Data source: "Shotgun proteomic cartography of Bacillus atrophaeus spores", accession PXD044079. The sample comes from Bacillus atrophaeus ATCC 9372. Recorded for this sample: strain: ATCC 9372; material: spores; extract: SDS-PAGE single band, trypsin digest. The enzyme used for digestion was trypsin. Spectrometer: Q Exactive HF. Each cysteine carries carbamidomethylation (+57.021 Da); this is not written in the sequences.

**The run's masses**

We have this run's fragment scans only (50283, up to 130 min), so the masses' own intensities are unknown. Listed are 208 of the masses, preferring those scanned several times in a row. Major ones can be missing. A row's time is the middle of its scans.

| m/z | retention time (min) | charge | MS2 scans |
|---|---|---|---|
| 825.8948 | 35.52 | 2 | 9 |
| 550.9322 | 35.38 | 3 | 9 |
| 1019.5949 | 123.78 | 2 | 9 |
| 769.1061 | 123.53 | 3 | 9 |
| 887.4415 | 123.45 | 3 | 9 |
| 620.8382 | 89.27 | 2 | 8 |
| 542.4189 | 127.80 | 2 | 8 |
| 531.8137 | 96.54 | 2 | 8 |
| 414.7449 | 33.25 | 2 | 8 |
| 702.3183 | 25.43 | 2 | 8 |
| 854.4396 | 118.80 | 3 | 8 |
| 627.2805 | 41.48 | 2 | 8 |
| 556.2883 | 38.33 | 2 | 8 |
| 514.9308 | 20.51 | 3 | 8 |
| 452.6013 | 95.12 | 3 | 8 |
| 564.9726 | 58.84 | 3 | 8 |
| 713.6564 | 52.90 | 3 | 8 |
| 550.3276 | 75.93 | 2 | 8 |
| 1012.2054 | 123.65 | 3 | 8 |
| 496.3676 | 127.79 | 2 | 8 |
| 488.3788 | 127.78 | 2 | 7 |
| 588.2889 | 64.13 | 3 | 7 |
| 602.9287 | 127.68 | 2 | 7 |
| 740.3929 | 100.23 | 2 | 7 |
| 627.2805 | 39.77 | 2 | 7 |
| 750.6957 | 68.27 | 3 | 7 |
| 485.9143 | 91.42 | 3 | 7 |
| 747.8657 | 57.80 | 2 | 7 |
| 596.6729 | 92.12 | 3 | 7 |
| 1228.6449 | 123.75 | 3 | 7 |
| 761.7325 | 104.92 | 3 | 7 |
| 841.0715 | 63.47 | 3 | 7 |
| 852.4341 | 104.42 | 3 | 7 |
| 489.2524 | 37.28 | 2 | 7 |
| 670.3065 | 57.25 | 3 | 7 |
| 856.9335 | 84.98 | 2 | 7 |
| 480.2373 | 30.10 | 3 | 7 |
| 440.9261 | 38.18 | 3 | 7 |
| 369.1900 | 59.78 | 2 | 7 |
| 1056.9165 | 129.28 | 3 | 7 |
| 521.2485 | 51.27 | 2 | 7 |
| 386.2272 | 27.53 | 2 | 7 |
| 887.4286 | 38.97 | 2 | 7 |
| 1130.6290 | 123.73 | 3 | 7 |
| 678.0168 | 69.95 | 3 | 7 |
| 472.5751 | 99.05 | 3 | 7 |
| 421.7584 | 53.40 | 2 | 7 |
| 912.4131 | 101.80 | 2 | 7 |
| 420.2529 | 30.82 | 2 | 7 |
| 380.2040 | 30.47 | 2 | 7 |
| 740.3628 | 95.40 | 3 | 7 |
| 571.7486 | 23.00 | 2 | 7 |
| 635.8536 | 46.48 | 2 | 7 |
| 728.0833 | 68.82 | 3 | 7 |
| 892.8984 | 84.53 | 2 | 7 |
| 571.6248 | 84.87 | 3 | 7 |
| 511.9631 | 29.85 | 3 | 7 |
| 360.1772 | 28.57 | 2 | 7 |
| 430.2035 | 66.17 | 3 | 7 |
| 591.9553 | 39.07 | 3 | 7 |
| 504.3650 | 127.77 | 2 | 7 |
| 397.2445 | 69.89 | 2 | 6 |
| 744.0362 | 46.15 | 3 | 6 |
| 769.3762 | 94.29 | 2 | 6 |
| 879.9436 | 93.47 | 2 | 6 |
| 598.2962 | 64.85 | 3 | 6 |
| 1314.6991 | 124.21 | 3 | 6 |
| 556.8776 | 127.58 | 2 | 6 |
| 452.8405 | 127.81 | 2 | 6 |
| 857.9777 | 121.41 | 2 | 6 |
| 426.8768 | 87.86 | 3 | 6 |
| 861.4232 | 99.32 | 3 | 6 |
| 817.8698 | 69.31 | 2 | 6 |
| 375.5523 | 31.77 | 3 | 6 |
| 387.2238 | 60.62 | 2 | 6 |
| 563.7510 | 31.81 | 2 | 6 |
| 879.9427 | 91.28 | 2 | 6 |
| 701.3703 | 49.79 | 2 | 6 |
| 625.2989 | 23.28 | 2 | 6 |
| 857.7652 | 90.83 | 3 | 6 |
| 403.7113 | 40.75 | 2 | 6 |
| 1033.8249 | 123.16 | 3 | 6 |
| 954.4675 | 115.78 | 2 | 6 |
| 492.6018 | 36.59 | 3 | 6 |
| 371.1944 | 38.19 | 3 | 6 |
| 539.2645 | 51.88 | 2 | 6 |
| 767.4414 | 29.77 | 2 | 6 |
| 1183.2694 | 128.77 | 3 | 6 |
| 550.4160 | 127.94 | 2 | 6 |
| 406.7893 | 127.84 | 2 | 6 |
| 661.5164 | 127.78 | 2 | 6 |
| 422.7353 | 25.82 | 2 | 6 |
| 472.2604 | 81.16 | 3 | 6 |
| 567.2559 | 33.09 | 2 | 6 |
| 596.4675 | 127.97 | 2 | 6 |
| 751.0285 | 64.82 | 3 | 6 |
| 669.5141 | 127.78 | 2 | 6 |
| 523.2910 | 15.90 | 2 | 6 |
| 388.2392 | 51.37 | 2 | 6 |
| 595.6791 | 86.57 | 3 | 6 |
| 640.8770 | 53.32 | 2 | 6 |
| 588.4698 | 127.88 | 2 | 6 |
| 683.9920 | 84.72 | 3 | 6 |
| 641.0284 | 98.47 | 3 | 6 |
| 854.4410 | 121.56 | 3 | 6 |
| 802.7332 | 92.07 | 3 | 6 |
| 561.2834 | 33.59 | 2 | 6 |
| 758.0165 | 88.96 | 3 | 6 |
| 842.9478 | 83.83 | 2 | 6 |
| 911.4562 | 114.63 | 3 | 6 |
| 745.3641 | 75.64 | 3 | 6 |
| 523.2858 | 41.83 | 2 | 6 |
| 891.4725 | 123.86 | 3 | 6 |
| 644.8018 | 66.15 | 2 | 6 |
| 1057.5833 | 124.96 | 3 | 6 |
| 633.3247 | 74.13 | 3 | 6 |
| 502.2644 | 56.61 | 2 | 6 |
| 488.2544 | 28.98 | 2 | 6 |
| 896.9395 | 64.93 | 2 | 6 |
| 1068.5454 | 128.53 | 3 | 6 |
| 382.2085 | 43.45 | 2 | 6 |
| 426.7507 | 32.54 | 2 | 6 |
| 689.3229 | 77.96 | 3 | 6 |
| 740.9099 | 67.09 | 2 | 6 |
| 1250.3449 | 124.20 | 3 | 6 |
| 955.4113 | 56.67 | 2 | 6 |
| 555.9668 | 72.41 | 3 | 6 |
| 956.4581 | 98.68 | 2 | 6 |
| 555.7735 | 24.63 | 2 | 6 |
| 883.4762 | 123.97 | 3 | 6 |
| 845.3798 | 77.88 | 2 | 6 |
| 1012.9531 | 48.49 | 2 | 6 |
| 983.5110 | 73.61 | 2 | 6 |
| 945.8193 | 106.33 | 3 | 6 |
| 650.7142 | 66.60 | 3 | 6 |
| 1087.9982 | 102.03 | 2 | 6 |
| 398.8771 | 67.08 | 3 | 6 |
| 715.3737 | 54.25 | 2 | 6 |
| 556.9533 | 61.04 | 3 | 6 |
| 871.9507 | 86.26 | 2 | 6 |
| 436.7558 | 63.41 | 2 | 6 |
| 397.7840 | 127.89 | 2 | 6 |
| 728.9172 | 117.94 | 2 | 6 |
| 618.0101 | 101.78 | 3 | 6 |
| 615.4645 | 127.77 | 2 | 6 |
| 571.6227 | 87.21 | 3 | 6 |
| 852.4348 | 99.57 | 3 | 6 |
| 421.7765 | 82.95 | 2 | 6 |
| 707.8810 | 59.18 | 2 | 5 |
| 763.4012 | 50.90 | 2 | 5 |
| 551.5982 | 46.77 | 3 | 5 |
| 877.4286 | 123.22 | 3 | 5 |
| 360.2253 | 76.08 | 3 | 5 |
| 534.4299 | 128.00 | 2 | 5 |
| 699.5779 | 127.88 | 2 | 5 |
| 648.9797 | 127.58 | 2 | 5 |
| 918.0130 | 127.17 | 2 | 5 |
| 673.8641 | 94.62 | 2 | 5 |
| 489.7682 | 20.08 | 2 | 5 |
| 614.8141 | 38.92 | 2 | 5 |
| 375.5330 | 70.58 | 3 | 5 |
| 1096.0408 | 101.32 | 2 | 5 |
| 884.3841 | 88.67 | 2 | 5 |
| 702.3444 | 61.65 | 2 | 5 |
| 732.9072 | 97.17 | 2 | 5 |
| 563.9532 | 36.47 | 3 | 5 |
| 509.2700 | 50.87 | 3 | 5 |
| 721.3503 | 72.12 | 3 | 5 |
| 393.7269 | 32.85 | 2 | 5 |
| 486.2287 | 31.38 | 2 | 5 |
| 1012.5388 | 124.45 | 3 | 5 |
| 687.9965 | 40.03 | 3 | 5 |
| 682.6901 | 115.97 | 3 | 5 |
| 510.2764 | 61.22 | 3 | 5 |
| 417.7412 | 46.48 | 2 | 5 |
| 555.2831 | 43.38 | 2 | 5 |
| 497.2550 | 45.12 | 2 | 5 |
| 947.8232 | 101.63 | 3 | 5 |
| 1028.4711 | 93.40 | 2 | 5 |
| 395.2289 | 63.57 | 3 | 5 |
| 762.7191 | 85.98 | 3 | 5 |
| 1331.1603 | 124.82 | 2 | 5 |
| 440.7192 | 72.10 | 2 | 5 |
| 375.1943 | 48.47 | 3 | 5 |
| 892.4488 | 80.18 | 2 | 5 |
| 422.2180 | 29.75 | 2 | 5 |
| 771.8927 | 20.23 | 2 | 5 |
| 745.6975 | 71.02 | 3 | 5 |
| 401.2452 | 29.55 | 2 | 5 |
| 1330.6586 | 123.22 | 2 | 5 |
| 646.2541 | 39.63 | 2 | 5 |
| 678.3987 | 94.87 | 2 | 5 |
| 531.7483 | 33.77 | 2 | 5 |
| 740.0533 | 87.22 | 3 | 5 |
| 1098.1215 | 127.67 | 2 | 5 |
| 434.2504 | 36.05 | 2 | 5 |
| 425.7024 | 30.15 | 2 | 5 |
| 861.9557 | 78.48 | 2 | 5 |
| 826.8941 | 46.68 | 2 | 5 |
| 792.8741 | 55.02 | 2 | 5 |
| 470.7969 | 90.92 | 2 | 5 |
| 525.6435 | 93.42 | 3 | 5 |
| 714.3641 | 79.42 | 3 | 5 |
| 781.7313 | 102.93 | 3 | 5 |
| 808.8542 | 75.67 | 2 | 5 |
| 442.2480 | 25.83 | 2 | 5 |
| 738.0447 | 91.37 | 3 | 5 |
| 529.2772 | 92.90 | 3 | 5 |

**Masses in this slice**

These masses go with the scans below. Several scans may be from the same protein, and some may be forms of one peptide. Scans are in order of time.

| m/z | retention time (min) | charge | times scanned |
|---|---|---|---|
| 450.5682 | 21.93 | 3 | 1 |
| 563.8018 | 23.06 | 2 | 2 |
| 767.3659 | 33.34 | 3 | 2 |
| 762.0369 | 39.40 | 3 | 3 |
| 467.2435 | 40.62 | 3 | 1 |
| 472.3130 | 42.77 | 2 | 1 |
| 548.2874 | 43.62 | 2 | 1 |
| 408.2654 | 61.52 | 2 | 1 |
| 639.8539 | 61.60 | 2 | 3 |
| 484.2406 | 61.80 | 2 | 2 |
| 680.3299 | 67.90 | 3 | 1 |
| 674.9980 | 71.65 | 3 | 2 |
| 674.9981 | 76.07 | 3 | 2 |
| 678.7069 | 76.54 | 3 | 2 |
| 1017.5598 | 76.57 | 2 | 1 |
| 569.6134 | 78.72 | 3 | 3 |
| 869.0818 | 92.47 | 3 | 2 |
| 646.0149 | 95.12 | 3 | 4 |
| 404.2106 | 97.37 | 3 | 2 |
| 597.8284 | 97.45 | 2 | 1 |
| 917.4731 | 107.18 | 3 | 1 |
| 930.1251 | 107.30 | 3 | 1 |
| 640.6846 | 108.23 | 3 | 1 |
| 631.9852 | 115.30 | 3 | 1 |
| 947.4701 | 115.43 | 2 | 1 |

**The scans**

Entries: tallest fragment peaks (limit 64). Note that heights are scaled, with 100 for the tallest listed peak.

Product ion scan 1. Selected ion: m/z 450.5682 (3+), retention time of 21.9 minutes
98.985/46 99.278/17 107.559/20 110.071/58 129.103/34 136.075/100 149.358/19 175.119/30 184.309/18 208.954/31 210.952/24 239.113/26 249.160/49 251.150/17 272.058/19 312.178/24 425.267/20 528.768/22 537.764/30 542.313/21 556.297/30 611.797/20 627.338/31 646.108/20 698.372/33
Fragment annotation: [(175.12, "y1"), (312.18, "y2"), (425.27, "y3"), (556.30, "y4"), (627.34, "y5"), (698.37, "y6"), (528.77, "y9-NH3++"), (249.16, "a2"), (239.11, "int(HT)"), (251.15, "int(IH)"), (110.07, "H immonium"), (136.08, "Y immonium")]
Likeliest peptide: YIHTHAAMLHR (prob. 99%)

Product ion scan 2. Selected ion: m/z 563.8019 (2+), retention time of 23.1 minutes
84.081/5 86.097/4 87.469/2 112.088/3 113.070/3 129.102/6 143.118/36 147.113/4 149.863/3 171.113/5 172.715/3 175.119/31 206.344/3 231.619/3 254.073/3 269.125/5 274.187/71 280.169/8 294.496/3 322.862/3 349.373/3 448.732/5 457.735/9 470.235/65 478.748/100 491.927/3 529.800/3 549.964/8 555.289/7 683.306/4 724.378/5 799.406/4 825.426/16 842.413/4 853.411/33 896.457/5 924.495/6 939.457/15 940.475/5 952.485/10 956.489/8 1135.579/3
Fragment annotation: [(175.12, "y1"), (274.19, "y2"), (956.49, "y8"), (478.75, "y8++"), (171.11, "b2"), (724.38, "b7"), (853.41, "b8"), (952.49, "b9"), (842.41, "y7-NH3"), (939.46, "y8-NH3"), (470.24, "y8-NH3++"), (143.12, "a2"), (825.43, "a8"), (555.29, "precursor-NH3++"), (269.13, "int(PGN)"), (683.31, "int(PGNERE)"), (86.10, "L/I immonium"), (112.09, "R-NH3 immonium")]
Likeliest peptide: GIPGNEREVR (prob. 90%)

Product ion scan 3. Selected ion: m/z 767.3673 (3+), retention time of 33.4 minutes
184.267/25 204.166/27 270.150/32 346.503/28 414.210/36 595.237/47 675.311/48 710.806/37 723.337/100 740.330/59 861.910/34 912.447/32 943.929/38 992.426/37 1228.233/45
Fragment annotation: [(943.93, "y16++"), (414.21, "b3"), (992.43, "b16++"), (723.34, "b12-NH3++"), (861.91, "b14-H2O++")]
Likeliest peptide: YIHTHAAM(+15.99)LHRDDYENAVK (prob. 60%)

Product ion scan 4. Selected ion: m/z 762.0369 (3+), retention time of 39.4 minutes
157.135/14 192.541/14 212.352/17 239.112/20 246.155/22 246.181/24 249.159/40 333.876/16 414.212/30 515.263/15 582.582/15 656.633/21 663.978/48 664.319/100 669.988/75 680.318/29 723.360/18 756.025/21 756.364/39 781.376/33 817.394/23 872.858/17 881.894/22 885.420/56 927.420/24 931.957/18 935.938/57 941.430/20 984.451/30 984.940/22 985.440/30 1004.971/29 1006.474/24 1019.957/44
Fragment annotation: [(246.18, "y2"), (885.42, "y15++"), (935.94, "y16++"), (669.99, "y17+++"), (414.21, "b3"), (515.26, "b4"), (723.36, "b6"), (781.38, "b13++"), (927.42, "b15++"), (984.45, "b16++"), (1019.96, "b17++"), (249.16, "a2"), (756.03, "precursor-H2O+++"), (756.36, "precursor-NH3+++"), (239.11, "int(HT)")]
Likeliest peptide: YIHTHAAMLHRDDYENAVK (prob. 90%)

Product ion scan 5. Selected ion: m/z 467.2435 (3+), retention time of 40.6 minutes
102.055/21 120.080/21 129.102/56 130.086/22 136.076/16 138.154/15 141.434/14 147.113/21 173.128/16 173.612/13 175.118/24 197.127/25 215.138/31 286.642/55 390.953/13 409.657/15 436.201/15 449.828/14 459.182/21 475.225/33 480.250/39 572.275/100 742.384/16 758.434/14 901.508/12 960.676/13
Fragment annotation: [(175.12, "y1"), (475.23, "y4"), (572.28, "y5"), (286.64, "y5++"), (742.38, "y7"), (102.06, "a1"), (215.14, "a2")]
Likeliest peptide: ELTDAKGIPGNER (prob. 90%)

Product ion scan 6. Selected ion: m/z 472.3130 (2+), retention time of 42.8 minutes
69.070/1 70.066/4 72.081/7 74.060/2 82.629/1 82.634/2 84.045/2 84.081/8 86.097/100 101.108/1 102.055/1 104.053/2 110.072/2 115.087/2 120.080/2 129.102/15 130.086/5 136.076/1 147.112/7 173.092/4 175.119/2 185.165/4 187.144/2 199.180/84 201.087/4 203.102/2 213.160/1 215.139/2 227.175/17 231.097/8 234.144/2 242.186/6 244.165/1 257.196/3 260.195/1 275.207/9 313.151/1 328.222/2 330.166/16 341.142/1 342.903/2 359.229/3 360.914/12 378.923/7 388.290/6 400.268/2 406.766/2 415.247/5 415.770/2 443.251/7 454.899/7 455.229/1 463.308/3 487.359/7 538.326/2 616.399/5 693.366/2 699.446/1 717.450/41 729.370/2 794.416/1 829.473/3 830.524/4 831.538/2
Fragment annotation: [(147.11, "y1"), (275.21, "y2"), (388.29, "y3"), (487.36, "y4"), (616.40, "y5"), (717.45, "y6"), (359.23, "y6++"), (830.52, "y7"), (415.77, "y7++"), (227.18, "b2"), (328.22, "b3"), (129.10, "y1-H2O"), (130.09, "y1-NH3"), (257.20, "y2-H2O"), (406.77, "y7-H2O++"), (538.33, "b5-H2O"), (199.18, "a2"), (463.31, "precursor-H2O++"), (185.17, "int(VI-CO)"), (187.14, "int(IT-CO)"), (203.10, "int(TE-CO)"), (213.16, "int(VI)"), (215.14, "int(IT)"), (231.10, "int(TE)"), (242.19, "int(IK)"), (330.17, "int(TEV)"), (443.25, "int(ITEV)"), (72.08, "V immonium"), (74.06, "T immonium"), (84.05, "E-H2O immonium"), (84.08, "K-NH3 immonium"), (86.10, "L/I immonium"), (101.11, "K immonium"), (102.06, "E immonium")]
Likeliest peptide: LITEVIKK (prob. 99%)

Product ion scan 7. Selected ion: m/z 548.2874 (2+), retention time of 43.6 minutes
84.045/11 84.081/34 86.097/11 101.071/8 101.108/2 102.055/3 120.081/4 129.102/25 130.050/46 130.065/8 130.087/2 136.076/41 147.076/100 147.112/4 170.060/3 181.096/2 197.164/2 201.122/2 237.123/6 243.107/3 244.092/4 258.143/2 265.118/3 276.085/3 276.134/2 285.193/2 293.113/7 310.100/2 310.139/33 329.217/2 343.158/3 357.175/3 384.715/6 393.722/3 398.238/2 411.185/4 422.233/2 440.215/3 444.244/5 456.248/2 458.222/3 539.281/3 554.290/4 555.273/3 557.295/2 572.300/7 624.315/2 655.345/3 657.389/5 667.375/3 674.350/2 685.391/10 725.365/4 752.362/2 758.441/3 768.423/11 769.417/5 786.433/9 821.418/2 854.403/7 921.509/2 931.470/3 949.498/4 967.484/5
Fragment annotation: [(147.08, "y1"), (310.14, "y2"), (411.19, "y3"), (967.48, "y8"), (329.22, "b3"), (444.24, "b4"), (572.30, "b5"), (685.39, "b6"), (786.43, "b7"), (393.72, "b7++"), (949.50, "b8"), (130.05, "y1-NH3"), (293.11, "y2-NH3"), (554.29, "b5-H2O"), (555.27, "b5-NH3"), (667.38, "b6-H2O"), (768.42, "b7-H2O"), (769.42, "b7-NH3"), (384.72, "b7-H2O++"), (931.47, "b8-H2O"), (101.11, "a1"), (657.39, "a6"), (758.44, "a7"), (539.28, "precursor-H2O++"), (201.12, "int(TV)"), (237.12, "int(TY-CO)"), (244.09, "int(DQ)"), (265.12, "int(TY)"), (343.16, "int(VDQ)"), (357.18, "int(DQI)"), (456.25, "int(VDQI)"), (458.22, "int(DQIT)"), (84.05, "Q-NH3 immonium"), (84.08, "K-NH3 immonium"), (86.10, "L/I immonium"), (101.07, "Q immonium"), (136.08, "Y immonium")]
Likeliest peptide: KTVDQITYQ (prob. 99%)
Probable co-eluting peptide: KLETAMFQK (2+), giving y1 147.11, y5 624.32, b6 674.35, y6 725.37, b7 821.42, y7 854.40

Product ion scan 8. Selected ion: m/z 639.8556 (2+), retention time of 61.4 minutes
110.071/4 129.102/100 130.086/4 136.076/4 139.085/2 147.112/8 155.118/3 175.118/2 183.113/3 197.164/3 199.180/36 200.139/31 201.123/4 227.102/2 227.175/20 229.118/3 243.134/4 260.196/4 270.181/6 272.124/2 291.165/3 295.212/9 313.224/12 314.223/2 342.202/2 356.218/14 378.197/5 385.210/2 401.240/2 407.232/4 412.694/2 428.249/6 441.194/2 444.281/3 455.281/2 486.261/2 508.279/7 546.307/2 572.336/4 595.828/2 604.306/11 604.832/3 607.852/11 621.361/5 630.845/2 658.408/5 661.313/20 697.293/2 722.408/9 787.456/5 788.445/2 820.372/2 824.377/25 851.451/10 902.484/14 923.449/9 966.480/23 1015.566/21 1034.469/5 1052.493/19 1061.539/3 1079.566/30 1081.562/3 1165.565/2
Fragment annotation: [(147.11, "y1"), (260.20, "y2"), (407.23, "y3"), (508.28, "y4"), (621.36, "y5"), (722.41, "y6"), (851.45, "y7"), (966.48, "y8"), (1079.57, "y9"), (200.14, "b2"), (313.22, "b3"), (428.25, "b4"), (129.10, "y1-H2O"), (130.09, "y1-NH3"), (444.28, "y4-CH4SO"), (658.41, "y6-CH4SO"), (787.46, "y7-CH4SO"), (902.48, "y8-CH4SO"), (1015.57, "y9-CH4SO"), (183.11, "b2-NH3"), (295.21, "b3-H2O"), (607.85, "precursor-CH4SO++"), (630.85, "precursor-H2O++")]
Likeliest peptide: AKLDETLTM(+15.99)LK (prob. 99%)
Probable co-eluting peptide: IIEVYGPESSGK (2+), giving b2 227.18, y3 291.17, b3 356.22, y4 378.20, y7 661.31, y8 824.38, y9 923.45, y10 1052.49, y11 1165.57

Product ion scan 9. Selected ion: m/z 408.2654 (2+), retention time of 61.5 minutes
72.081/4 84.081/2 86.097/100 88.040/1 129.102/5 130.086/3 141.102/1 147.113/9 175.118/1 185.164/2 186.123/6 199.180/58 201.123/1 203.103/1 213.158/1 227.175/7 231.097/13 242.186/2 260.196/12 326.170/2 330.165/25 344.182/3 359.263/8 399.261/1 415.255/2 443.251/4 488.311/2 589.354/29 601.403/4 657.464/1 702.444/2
Relative to scan 6, this peptide measures about 128.10 Da lighter. Recurring here: that scan's b2 and y1. Shifted by that mass: that scan's y3 to 260.20 (y2 here), y4 to 359.26 (y3 here), y5 to 488.31 (y4 here), y6 to 589.35 (y5 here), y7 to 702.44 (y6 here).
Fragment annotation: [(147.11, "y1"), (260.20, "y2"), (359.26, "y3"), (488.31, "y4"), (589.35, "y5"), (702.44, "y6"), (227.18, "b2"), (129.10, "y1-H2O"), (130.09, "y1-NH3"), (242.19, "y2-H2O"), (199.18, "a2"), (399.26, "precursor-H2O++"), (185.16, "int(VI-CO)"), (203.10, "int(TE-CO)"), (213.16, "int(VI)"), (231.10, "int(TE)"), (326.17, "int(ITE-H2O)"), (330.17, "int(TEV)"), (344.18, "int(ITE)"), (443.25, "int(ITEV)"), (72.08, "V immonium"), (84.08, "K-NH3 immonium"), (86.10, "L/I immonium")]
Likeliest peptide: LITEVIK (prob. 99%)

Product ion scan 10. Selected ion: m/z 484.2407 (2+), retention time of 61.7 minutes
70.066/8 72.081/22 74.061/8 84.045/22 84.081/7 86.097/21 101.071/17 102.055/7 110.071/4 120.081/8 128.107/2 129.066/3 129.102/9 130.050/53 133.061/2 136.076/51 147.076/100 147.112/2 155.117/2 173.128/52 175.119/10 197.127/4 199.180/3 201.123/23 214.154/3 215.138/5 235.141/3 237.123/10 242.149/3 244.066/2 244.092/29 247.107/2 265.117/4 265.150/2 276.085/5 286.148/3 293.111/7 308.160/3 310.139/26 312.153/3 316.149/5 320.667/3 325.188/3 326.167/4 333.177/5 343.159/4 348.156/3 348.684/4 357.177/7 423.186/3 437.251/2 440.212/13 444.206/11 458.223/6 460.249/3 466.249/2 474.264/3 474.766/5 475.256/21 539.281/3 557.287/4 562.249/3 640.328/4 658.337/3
Against scan 7, this peptide measures about 128.09 Da lighter. Recurring here: scan 7's y1 and y2. Shifted by that mass: scan 7's b3 to 201.12 (b2 here), b4 to 316.15 (b3 here), b5 to 444.21 (b4 here), b6 to 557.29 (b5 here), b7 to 658.34 (b6 here).
Fragment annotation: [(147.08, "y1"), (310.14, "y2"), (201.12, "b2"), (316.15, "b3"), (444.21, "b4"), (557.29, "b5"), (658.34, "b6"), (129.07, "y1-H2O"), (130.05, "y1-NH3"), (293.11, "y2-NH3"), (539.28, "b5-H2O"), (640.33, "b6-H2O"), (74.06, "a1"), (173.13, "a2"), (197.13, "int(IT-H2O)"), (214.15, "int(QI-CO)"), (215.14, "int(IT)"), (237.12, "int(TY-CO)"), (242.15, "int(QI)"), (244.09, "int(DQ)"), (247.11, "int(TY-H2O)"), (265.12, "int(TY)"), (343.16, "int(VDQ)"), (357.18, "int(DQI)"), (458.22, "int(DQIT)"), (72.08, "V immonium"), (84.05, "Q-NH3 immonium"), (86.10, "L/I immonium"), (101.07, "Q immonium"), (136.08, "Y immonium")]
Likeliest peptide: TVDQITYQ (prob. 99%)

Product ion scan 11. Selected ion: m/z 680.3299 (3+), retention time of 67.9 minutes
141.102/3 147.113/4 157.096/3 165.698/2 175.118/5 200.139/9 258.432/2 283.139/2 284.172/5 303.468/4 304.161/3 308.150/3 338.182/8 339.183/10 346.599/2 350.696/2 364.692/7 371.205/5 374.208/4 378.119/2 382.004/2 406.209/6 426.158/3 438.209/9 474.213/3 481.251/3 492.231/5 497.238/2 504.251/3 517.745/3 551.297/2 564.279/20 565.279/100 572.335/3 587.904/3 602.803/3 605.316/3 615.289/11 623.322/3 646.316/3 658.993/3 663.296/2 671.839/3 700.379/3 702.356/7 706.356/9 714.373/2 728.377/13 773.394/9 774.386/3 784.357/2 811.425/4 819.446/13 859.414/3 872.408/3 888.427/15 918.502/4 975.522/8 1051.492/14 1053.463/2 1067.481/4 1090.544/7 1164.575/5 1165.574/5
Fragment annotation: [(147.11, "y1"), (284.17, "y2"), (371.21, "y3"), (702.36, "y6"), (773.39, "y7"), (888.43, "y8"), (1051.49, "y9"), (1164.58, "y10"), (615.29, "b6"), (308.15, "b6++"), (728.38, "b7"), (364.69, "b7++"), (438.21, "b8++"), (551.30, "b6-CH4SO"), (700.38, "a7"), (283.14, "int(GPQ)"), (338.18, "int(ISH)"), (374.21, "int(IM(+15.99)L)"), (1165.57, "y10 isotope")]
Likeliest peptide: M(+15.99)GKGPQIM(+15.99)LYDASMISHK (prob. 99%)

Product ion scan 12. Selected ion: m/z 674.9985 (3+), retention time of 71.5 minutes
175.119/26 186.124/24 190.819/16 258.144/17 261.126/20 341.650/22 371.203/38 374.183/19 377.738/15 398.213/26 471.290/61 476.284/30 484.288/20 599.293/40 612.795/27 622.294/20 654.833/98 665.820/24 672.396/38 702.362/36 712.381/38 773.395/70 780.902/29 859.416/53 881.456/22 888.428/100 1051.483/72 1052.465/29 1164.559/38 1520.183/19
Compared with scan 11, the neutral mass is about 15.99 Da lighter. Shared peaks include scan 11's y3, y6, y7, y8, y9 and y10. Moved by the same mass: that scan's b6 to 599.29, b7 to 712.38.
Fragment annotation: [(371.20, "y3"), (484.29, "y4"), (702.36, "y6"), (773.40, "y7"), (888.43, "y8"), (1051.48, "y9"), (1164.56, "y10"), (374.18, "b4"), (599.29, "b6"), (712.38, "b7"), (859.42, "b8"), (186.12, "int(GK)"), (261.13, "int(IM(+15.99))")]
Likeliest peptide: MGKGPQIM(+15.99)LYDASMISHK (prob. 99%)

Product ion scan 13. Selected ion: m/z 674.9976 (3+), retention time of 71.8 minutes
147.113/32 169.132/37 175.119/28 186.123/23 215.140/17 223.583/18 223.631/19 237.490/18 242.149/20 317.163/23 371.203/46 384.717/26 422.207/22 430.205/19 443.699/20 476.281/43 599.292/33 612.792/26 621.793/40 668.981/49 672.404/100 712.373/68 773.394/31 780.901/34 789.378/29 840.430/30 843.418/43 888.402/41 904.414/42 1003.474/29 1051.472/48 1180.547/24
Same precursor as scan 12 and at about the same time. A modification may sit on another residue here, which would move the fragments between the two sites. Shared peaks include that scan's b6, b7 and y3.
Fragment annotation: [(147.11, "y1"), (371.20, "y3"), (789.38, "y7"), (904.41, "y8"), (1180.55, "y10"), (317.16, "b3"), (599.29, "b6"), (712.37, "b7"), (843.42, "b8"), (422.21, "b8++"), (443.70, "y8-H2O++"), (1003.47, "y9-CH4SO"), (668.98, "precursor-H2O+++")]
Likeliest peptide: MGKGPQIMLYDASM(+15.99)ISHK (prob. 85%)

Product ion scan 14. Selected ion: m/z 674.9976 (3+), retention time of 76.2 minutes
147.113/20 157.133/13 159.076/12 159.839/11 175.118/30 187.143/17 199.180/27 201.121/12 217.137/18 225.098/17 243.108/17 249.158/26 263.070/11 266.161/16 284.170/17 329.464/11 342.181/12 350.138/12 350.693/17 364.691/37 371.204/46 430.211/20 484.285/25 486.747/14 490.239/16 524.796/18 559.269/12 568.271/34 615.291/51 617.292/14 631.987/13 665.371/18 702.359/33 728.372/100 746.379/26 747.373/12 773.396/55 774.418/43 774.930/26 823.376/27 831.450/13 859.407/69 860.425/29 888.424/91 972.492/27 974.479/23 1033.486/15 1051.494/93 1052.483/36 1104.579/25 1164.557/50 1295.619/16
Same precursor as scan 12, but 5 min later. A modification may sit on another residue here, which would move the fragments between the two sites. The peaks in common include that scan's b8, y3, y4, y6, y7, y8, y9 and y10.
Fragment annotation: [(147.11, "y1"), (284.17, "y2"), (371.20, "y3"), (484.29, "y4"), (702.36, "y6"), (773.40, "y7"), (888.42, "y8"), (1051.49, "y9"), (1164.56, "y10"), (1295.62, "y11"), (615.29, "b6"), (728.37, "b7"), (364.69, "b7++"), (859.41, "b8"), (430.21, "b8++"), (972.49, "b9"), (486.75, "b9++"), (266.16, "y2-H2O"), (1033.49, "y9-H2O"), (617.29, "b11-NH3++"), (159.08, "int(AS)"), (201.12, "int(IS)"), (225.10, "int(SH)")]
Likeliest peptide: M(+15.99)GKGPQIMLYDASMISHK (prob. 99%)

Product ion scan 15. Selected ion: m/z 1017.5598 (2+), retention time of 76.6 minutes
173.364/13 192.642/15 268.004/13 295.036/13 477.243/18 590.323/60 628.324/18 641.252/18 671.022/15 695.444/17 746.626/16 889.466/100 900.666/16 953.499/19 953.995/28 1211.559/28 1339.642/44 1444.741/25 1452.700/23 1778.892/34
Fragment annotation: [(477.24, "y5"), (590.32, "y6"), (1211.56, "y11"), (1339.64, "y12"), (889.47, "y16++"), (953.50, "y17++"), (695.44, "b6"), (954.00, "y17++ isotope")]
Likeliest peptide: KKPVEIKDMFIDIGASSR (prob. 90%)

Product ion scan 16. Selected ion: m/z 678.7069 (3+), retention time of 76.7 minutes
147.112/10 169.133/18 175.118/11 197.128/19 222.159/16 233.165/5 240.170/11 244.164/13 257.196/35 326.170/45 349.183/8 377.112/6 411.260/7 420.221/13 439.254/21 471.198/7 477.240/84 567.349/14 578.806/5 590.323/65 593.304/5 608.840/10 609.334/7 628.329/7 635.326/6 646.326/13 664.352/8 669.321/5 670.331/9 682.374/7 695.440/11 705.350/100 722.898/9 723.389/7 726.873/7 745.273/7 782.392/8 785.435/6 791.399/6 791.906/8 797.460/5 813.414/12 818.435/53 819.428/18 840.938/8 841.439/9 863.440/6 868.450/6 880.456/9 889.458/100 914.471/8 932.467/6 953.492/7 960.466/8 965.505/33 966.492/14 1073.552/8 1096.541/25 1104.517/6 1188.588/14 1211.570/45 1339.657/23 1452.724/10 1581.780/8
Same neutral mass as scan 15, in a different charge state and at about the same time. The peaks in common include that scan's b6, y5, y6, y11, y12, y16++ and y17++.
Fragment annotation: [(175.12, "y1"), (349.18, "y3"), (420.22, "y4"), (477.24, "y5"), (590.32, "y6"), (705.35, "y7"), (818.44, "y8"), (965.51, "y9"), (1096.54, "y10"), (1211.57, "y11"), (1339.66, "y12"), (670.33, "y12++"), (1452.72, "y13"), (726.87, "y13++"), (1581.78, "y14"), (791.40, "y14++"), (840.94, "y15++"), (889.46, "y16++"), (593.30, "y16+++"), (953.49, "y17++"), (257.20, "b2"), (695.44, "b6"), (608.84, "b10++"), (722.90, "b12++"), (782.39, "y14-H2O++"), (880.46, "y16-H2O++"), (240.17, "b2-NH3"), (169.13, "int(PV-CO)"), (197.13, "int(PV)"), (326.17, "int(PVE)"), (439.25, "int(PVEI)"), (567.35, "int(PVEIK)"), (682.37, "int(PVEIKD)"), (791.91, "y14++ isotope"), (841.44, "y15++ isotope")]
Likeliest peptide: KKPVEIKDMFIDIGASSR (prob. 99%)

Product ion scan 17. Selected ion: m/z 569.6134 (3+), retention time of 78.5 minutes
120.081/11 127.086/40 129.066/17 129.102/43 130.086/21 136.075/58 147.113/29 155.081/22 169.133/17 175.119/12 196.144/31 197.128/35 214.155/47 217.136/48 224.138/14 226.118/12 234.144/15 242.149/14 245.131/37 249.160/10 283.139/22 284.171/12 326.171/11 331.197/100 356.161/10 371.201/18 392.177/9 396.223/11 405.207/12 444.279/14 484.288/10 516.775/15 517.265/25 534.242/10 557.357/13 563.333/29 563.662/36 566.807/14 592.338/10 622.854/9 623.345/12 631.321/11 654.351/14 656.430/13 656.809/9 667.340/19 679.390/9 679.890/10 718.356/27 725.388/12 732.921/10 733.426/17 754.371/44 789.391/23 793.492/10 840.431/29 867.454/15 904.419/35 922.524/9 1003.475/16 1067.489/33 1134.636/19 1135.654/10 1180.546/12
Compared with scan 13, the neutral mass is about 316.15 Da lighter. Recurring here: scan 13's y1, y3, y7 and y8. Shifted by that mass: that scan's b6 to 283.14 (b3 here), b7 to 396.22 (b4 here).
Fragment annotation: [(147.11, "y1"), (284.17, "y2"), (371.20, "y3"), (484.29, "y4"), (631.32, "y5"), (718.36, "y6"), (789.39, "y7"), (904.42, "y8"), (1067.49, "y9"), (534.24, "y9++"), (155.08, "b2"), (283.14, "b3"), (396.22, "b4"), (129.10, "y1-H2O"), (130.09, "y1-NH3"), (654.35, "y6-CH4SO"), (725.39, "y7-CH4SO"), (1003.48, "y9-CH4SO"), (127.09, "a2"), (136.08, "Y immonium")]
Likeliest peptide: GPQIMLYDASM(+15.99)ISHK (prob. 99%)
Probable co-eluting peptide: QITAEKIEHVLIPSK (3+), giving y2 234.14, b2 242.15, y3 331.20, y4 444.28, y6 656.43, y7 793.49

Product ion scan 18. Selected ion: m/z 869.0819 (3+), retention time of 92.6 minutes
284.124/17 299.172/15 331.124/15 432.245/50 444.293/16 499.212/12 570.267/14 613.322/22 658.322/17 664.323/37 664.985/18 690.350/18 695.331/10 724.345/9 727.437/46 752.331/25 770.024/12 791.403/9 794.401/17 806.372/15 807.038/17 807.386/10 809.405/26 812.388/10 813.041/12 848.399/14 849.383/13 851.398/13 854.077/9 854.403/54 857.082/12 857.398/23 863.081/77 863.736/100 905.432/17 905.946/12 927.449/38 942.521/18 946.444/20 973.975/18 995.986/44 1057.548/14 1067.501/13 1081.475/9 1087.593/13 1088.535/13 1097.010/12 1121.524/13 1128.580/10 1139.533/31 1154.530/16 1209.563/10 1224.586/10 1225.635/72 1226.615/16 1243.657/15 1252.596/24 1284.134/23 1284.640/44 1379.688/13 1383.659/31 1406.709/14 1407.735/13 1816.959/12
Fragment annotation: none made
Likeliest peptide: no reliable match

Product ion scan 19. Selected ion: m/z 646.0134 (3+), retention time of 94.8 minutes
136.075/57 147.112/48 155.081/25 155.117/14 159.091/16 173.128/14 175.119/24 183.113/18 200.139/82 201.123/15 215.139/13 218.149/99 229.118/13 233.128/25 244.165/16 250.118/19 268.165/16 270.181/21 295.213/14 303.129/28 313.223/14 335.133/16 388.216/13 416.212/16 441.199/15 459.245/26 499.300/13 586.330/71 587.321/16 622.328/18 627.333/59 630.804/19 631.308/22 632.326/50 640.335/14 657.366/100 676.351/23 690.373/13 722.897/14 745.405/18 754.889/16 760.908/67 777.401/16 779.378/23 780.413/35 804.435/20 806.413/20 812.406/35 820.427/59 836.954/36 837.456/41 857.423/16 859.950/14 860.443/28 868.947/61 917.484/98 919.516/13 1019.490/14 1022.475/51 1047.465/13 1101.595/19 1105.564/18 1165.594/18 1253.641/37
Relative to scan 8, the neutral mass is about 657.32 Da heavier. Shared peaks include scan 8's b2, b3 and y1. Moved by the same mass: that scan's y4 to 1165.59 (y10 here).
Fragment annotation: [(147.11, "y1"), (218.15, "y2"), (676.35, "y6"), (804.44, "y7"), (1165.59, "y10"), (690.37, "y12++"), (754.89, "y13++"), (812.41, "y14++"), (868.95, "y15++"), (200.14, "b2"), (313.22, "b3"), (1019.49, "b9"), (859.95, "b15++"), (201.12, "y2-NH3"), (416.21, "y4-H2O"), (722.90, "y13-CH4SO++"), (780.41, "y14-CH4SO++"), (836.95, "y15-CH4SO++"), (860.44, "y15-NH3++"), (183.11, "b2-NH3"), (295.21, "b3-H2O"), (622.33, "b11-NH3++"), (640.34, "precursor-NH3+++"), (837.46, "y15-CH4SO++ isotope")]
Likeliest peptide: AKLDETLTM(+15.99)LKELTDAK (prob. 99%)

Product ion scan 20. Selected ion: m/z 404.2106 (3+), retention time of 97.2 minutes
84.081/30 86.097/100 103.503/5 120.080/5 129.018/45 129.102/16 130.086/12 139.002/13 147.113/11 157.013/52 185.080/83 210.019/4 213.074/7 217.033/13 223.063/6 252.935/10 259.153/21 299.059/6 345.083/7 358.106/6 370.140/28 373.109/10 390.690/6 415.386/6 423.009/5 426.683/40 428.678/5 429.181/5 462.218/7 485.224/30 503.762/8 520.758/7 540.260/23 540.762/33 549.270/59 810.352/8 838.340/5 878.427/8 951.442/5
Fragment annotation: [(147.11, "y1"), (520.76, "y9++"), (549.27, "y10++"), (951.44, "b9"), (129.10, "y1-H2O"), (130.09, "y1-NH3"), (540.26, "y10-H2O++"), (540.76, "y10-NH3++"), (84.08, "K-NH3 immonium"), (86.10, "L/I immonium")]
Likeliest peptide: IGCAIAIDVLK and a calcium ion in place of two protons (+37.947 Da), position not fixed by the fragments (prob. 40%)

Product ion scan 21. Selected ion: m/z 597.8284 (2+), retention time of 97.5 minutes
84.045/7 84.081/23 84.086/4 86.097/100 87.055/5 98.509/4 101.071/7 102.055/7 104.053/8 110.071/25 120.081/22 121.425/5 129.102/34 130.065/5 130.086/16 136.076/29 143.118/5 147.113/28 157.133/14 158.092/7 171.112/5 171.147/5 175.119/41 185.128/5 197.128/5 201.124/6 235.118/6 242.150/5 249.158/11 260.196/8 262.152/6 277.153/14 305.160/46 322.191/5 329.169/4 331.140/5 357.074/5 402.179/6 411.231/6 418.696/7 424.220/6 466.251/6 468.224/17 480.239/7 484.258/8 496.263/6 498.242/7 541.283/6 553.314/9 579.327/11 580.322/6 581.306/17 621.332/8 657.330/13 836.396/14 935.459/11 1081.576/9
Fragment annotation: [(147.11, "y1"), (260.20, "y2"), (1081.58, "y10"), (541.28, "y10++"), (171.11, "b2"), (331.14, "b3"), (402.18, "b4"), (836.40, "b8"), (935.46, "b9"), (129.10, "y1-H2O"), (130.09, "y1-NH3"), (143.12, "a2"), (84.08, "K-NH3 immonium"), (86.10, "L/I immonium")]
Likeliest peptide: IGCAIAIDVLK and a sodium ion in place of a proton (+21.982 Da), position not fixed by the fragments (prob. 90%)

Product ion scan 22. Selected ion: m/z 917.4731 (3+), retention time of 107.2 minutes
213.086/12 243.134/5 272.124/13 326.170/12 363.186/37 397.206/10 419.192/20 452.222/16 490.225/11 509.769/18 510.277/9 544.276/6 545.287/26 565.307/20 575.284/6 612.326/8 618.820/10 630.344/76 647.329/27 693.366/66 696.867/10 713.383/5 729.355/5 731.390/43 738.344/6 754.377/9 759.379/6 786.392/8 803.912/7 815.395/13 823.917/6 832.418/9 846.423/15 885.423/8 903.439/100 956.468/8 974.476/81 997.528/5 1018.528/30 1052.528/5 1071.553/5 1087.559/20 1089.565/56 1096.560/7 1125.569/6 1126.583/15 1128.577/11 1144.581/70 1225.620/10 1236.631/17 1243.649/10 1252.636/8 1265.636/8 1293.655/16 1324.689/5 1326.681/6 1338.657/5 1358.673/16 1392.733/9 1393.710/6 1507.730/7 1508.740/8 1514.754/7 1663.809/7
Fragment annotation: [(363.19, "y3"), (630.34, "y6"), (731.39, "y7"), (846.42, "y8"), (903.44, "y9"), (974.48, "y10"), (1087.56, "y11"), (1144.58, "y12"), (1243.65, "y13"), (1358.67, "y14"), (1514.75, "y16"), (452.22, "b5"), (565.31, "b6"), (693.37, "b7"), (1018.53, "b10"), (509.77, "b10++"), (1089.57, "b11"), (545.29, "b11++"), (1236.63, "b12"), (618.82, "b12++"), (1293.66, "b13"), (647.33, "b13++"), (1392.73, "b14"), (696.87, "b14++"), (754.38, "b15++"), (803.91, "b16++"), (832.42, "b17++"), (713.38, "y7-H2O"), (885.42, "y9-H2O"), (956.47, "y10-H2O"), (1071.55, "b11-H2O"), (823.92, "b17-NH3++"), (213.09, "int(PD)"), (272.12, "int(GVD)"), (326.17, "int(PDI)"), (397.21, "int(PDIA)"), (419.19, "int(FGVD)"), (544.28, "int(PDIAF)")]
Likeliest peptide: TAAHAIQPDIAFGVDVGIAGDTPGISEK (prob. 99%)

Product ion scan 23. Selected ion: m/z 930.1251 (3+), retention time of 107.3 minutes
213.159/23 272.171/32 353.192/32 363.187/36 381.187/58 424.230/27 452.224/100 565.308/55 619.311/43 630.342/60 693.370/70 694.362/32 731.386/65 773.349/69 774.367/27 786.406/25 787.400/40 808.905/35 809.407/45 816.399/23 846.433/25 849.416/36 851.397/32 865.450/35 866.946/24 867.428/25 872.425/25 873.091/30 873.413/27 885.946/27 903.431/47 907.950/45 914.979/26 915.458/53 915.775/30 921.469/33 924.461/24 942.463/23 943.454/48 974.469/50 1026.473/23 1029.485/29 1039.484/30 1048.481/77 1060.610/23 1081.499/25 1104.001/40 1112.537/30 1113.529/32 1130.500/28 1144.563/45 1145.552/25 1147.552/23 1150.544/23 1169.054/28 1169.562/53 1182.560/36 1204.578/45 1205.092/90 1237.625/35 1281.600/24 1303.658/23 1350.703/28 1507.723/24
Relative to scan 22, the neutral mass is about 37.96 Da heavier. Recurring here: scan 22's b7, y3, y6, y7, y8, y9, y10 and y12. Moved by the same mass, divided by the ion's charge: that scan's b15++ to 773.35, b17++ to 851.40.
Fragment annotation: [(363.19, "y3"), (630.34, "y6"), (731.39, "y7"), (846.43, "y8"), (903.43, "y9"), (974.47, "y10"), (1144.56, "y12"), (866.95, "y18++"), (1048.48, "y21++"), (1112.54, "y22++"), (1169.05, "y23++"), (1204.58, "y24++"), (381.19, "b4"), (452.22, "b5"), (565.31, "b6"), (693.37, "b7"), (773.35, "b15++"), (851.40, "b17++"), (907.95, "b18++"), (943.45, "b19++"), (1029.49, "b21++"), (914.98, "y19-NH3++"), (1039.48, "y21-H2O++"), (1104.00, "y22-NH3++"), (1205.09, "b25-NH3++"), (353.19, "a4"), (424.23, "a5"), (924.46, "precursor-NH3+++"), (1169.56, "y23++ isotope")]
Likeliest peptide: TAAHAIQPDIAFGVDVGIAGDTPGISEK, carrying a potassium ion in place of a proton (+37.956 Da) at an undetermined site (prob. 90%)

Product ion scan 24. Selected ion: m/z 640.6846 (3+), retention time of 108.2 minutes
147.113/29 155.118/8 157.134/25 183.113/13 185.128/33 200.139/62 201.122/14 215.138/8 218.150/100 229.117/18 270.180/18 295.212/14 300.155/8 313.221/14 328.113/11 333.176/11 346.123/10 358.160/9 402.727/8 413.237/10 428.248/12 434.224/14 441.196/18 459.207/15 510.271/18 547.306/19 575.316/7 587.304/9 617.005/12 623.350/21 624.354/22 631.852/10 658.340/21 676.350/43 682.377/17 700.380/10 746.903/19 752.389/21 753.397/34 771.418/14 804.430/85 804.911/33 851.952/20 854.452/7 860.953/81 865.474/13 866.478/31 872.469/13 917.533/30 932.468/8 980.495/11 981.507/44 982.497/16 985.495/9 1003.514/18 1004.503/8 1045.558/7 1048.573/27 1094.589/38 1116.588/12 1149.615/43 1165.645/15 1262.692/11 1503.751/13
Compared with scan 19, this peptide measures about 15.99 Da lighter. Recurring here: that scan's b2, b3, y1, y2 and y6. Shifted by that mass, divided by the ion's charge: that scan's b9 to 1003.51, b15++ to 851.95, y10 to 1149.62, y12++ to 682.38, y13++ to 746.90.
Fragment annotation: [(147.11, "y1"), (218.15, "y2"), (333.18, "y3"), (434.22, "y4"), (547.31, "y5"), (676.35, "y6"), (402.73, "y7++"), (917.53, "y8"), (1048.57, "y9"), (1149.62, "y10"), (575.32, "y10++"), (1262.69, "y11"), (631.85, "y11++"), (682.38, "y12++"), (746.90, "y13++"), (860.95, "y15++"), (617.01, "y16+++"), (200.14, "b2"), (313.22, "b3"), (428.25, "b4"), (658.34, "b6"), (771.42, "b7"), (872.47, "b8"), (1003.51, "b9"), (1116.59, "b10"), (851.95, "b15++"), (201.12, "y2-NH3"), (623.35, "y11-NH3++"), (183.11, "b2-NH3"), (295.21, "b3-H2O"), (854.45, "b8-H2O"), (985.50, "b9-H2O"), (215.14, "int(TL)"), (229.12, "int(LD)"), (328.11, "int(DET-H2O)"), (346.12, "int(DET)"), (358.16, "int(LDE)"), (459.21, "int(LDET)")]
Likeliest peptide: AKLDETLTMLKELTDAK (prob. 99%)

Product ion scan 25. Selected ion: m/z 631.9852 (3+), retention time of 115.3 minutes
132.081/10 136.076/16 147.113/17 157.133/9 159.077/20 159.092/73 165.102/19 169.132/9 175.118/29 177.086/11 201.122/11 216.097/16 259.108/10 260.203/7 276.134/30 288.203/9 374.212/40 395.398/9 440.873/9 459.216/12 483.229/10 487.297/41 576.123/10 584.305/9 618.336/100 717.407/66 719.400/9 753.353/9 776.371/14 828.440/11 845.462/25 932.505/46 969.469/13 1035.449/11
Fragment annotation: [(175.12, "y1"), (374.21, "y3"), (487.30, "y4"), (618.34, "y5"), (717.41, "y6"), (845.46, "y7"), (932.51, "y8"), (276.13, "b2"), (776.37, "b7"), (828.44, "y7-NH3"), (259.11, "b2-NH3"), (201.12, "int(TV)"), (216.10, "int(SQ)"), (159.09, "W immonium")]
Likeliest peptide: FQTVGGWWSQVMLAQR (prob. 99%)

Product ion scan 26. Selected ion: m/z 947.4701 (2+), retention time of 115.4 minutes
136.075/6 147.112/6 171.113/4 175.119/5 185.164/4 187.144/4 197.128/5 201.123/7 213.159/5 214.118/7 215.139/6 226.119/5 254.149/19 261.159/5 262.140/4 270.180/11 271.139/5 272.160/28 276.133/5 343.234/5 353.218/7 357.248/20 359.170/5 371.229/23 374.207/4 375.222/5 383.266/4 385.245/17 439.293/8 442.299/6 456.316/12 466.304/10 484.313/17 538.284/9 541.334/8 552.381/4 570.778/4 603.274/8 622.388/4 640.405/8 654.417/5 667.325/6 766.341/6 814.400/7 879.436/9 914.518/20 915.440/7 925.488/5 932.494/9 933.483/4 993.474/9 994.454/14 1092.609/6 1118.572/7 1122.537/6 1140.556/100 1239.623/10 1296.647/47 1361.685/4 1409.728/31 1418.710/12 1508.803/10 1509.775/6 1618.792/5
Same neutral mass as scan 25, at another charge and at about the same time. Recurring here: that scan's b2, y1 and y8.
Fragment annotation: [(175.12, "y1"), (932.49, "y8"), (1118.57, "y9"), (1361.69, "y11"), (1418.71, "y12"), (1618.79, "y14"), (276.13, "b2"), (359.17, "b3-H2O")]
Likeliest peptide: FQTVGGWWSQVMLAQR (prob. 90%)
Probable co-eluting peptide: LTGLVIGVPQTFEYLDK (2+), giving y1 147.11, b2 215.14, y2 262.14, b3 272.16, y3 375.22, b4 385.25, b5 484.31, y4 538.28, b7 654.42, y5 667.33, y6 814.40, y7 915.44, y9 1140.56, y10 1239.62, y11 1296.65, y12 1409.73, y13 1508.80

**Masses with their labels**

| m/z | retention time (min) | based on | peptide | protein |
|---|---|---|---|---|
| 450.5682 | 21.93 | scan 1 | YIHTHAAMLHR | YsdC (A0ABN3ZCD1) |
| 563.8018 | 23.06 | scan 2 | GIPGNEREVR | YsdC (A0ABN3ZCD1) |
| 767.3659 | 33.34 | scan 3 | YIHTHAAM(+15.99)LHRDDYENAVK (uncertain) | YsdC (A0ABN3ZCD1), if the peptide is right |
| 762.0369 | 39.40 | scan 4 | YIHTHAAMLHRDDYENAVK | YsdC (A0ABN3ZCD1) |
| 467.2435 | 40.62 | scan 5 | ELTDAKGIPGNER | YsdC (A0ABN3ZCD1) |
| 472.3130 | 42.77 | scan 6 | LITEVIKK | YsdC (A0ABN3ZCD1) |
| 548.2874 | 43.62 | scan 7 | KTVDQITYQ | YsdC (A0ABN3ZCD1) |
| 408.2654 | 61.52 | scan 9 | LITEVIK | YsdC (A0ABN3ZCD1) |
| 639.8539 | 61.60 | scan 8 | AKLDETLTM(+15.99)LK | YsdC (A0ABN3ZCD1) |
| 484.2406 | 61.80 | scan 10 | TVDQITYQ | YsdC (A0ABN3ZCD1) |
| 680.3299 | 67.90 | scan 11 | M(+15.99)GKGPQIM(+15.99)LYDASMISHK | YsdC (A0ABN3ZCD1) |
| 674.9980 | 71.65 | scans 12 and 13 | MGKGPQIM(+15.99)LYDASMISHK | YsdC (A0ABN3ZCD1) |
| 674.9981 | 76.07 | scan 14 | M(+15.99)GKGPQIMLYDASMISHK | YsdC (A0ABN3ZCD1) |
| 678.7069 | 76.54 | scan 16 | KKPVEIKDMFIDIGASSR | YsdC (A0ABN3ZCD1) |
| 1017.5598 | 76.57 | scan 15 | KKPVEIKDMFIDIGASSR | YsdC (A0ABN3ZCD1) |
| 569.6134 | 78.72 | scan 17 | GPQIMLYDASM(+15.99)ISHK | YsdC (A0ABN3ZCD1) |
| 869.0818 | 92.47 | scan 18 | unknown | - |
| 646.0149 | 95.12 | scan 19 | AKLDETLTM(+15.99)LKELTDAK | YsdC (A0ABN3ZCD1) |
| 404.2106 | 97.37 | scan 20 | IGCAIAIDVLK with a calcium ion in place of two protons (+37.947 Da) (unlocalised) (only a guess) | YsdC (A0ABN3ZCD1), if the peptide is right |
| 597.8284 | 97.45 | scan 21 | IGCAIAIDVLK + a sodium ion in place of a proton (+21.982 Da) (site open) | YsdC (A0ABN3ZCD1) |
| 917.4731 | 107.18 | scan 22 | TAAHAIQPDIAFGVDVGIAGDTPGISEK | YsdC (A0ABN3ZCD1) |
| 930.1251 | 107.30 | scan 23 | TAAHAIQPDIAFGVDVGIAGDTPGISEK with a potassium ion in place of a proton (+37.956 Da); the site is not settled | YsdC (A0ABN3ZCD1) |
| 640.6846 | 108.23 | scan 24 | AKLDETLTMLKELTDAK | YsdC (A0ABN3ZCD1) |
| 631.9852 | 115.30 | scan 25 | FQTVGGWWSQVMLAQR | YsdC (A0ABN3ZCD1) |
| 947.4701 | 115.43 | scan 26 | FQTVGGWWSQVMLAQR | YsdC (A0ABN3ZCD1) |

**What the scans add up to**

- Scans 1, 2, 4, 5, 6, 7, 8, 9, 10, 11, 12, 13, 14, 15, 16, 17, 19, 21, 22, 23, 24, 25 and 26: 16 peptides of YsdC (BATR1942_12190, A0ABN3ZCD1). These scans cover residues 2-28, 87-102, 130-147, 185-195, 223-250, 256-273, 323-349 and 353-361 of its 361 residues. Scans 3 and 20 may belong here too.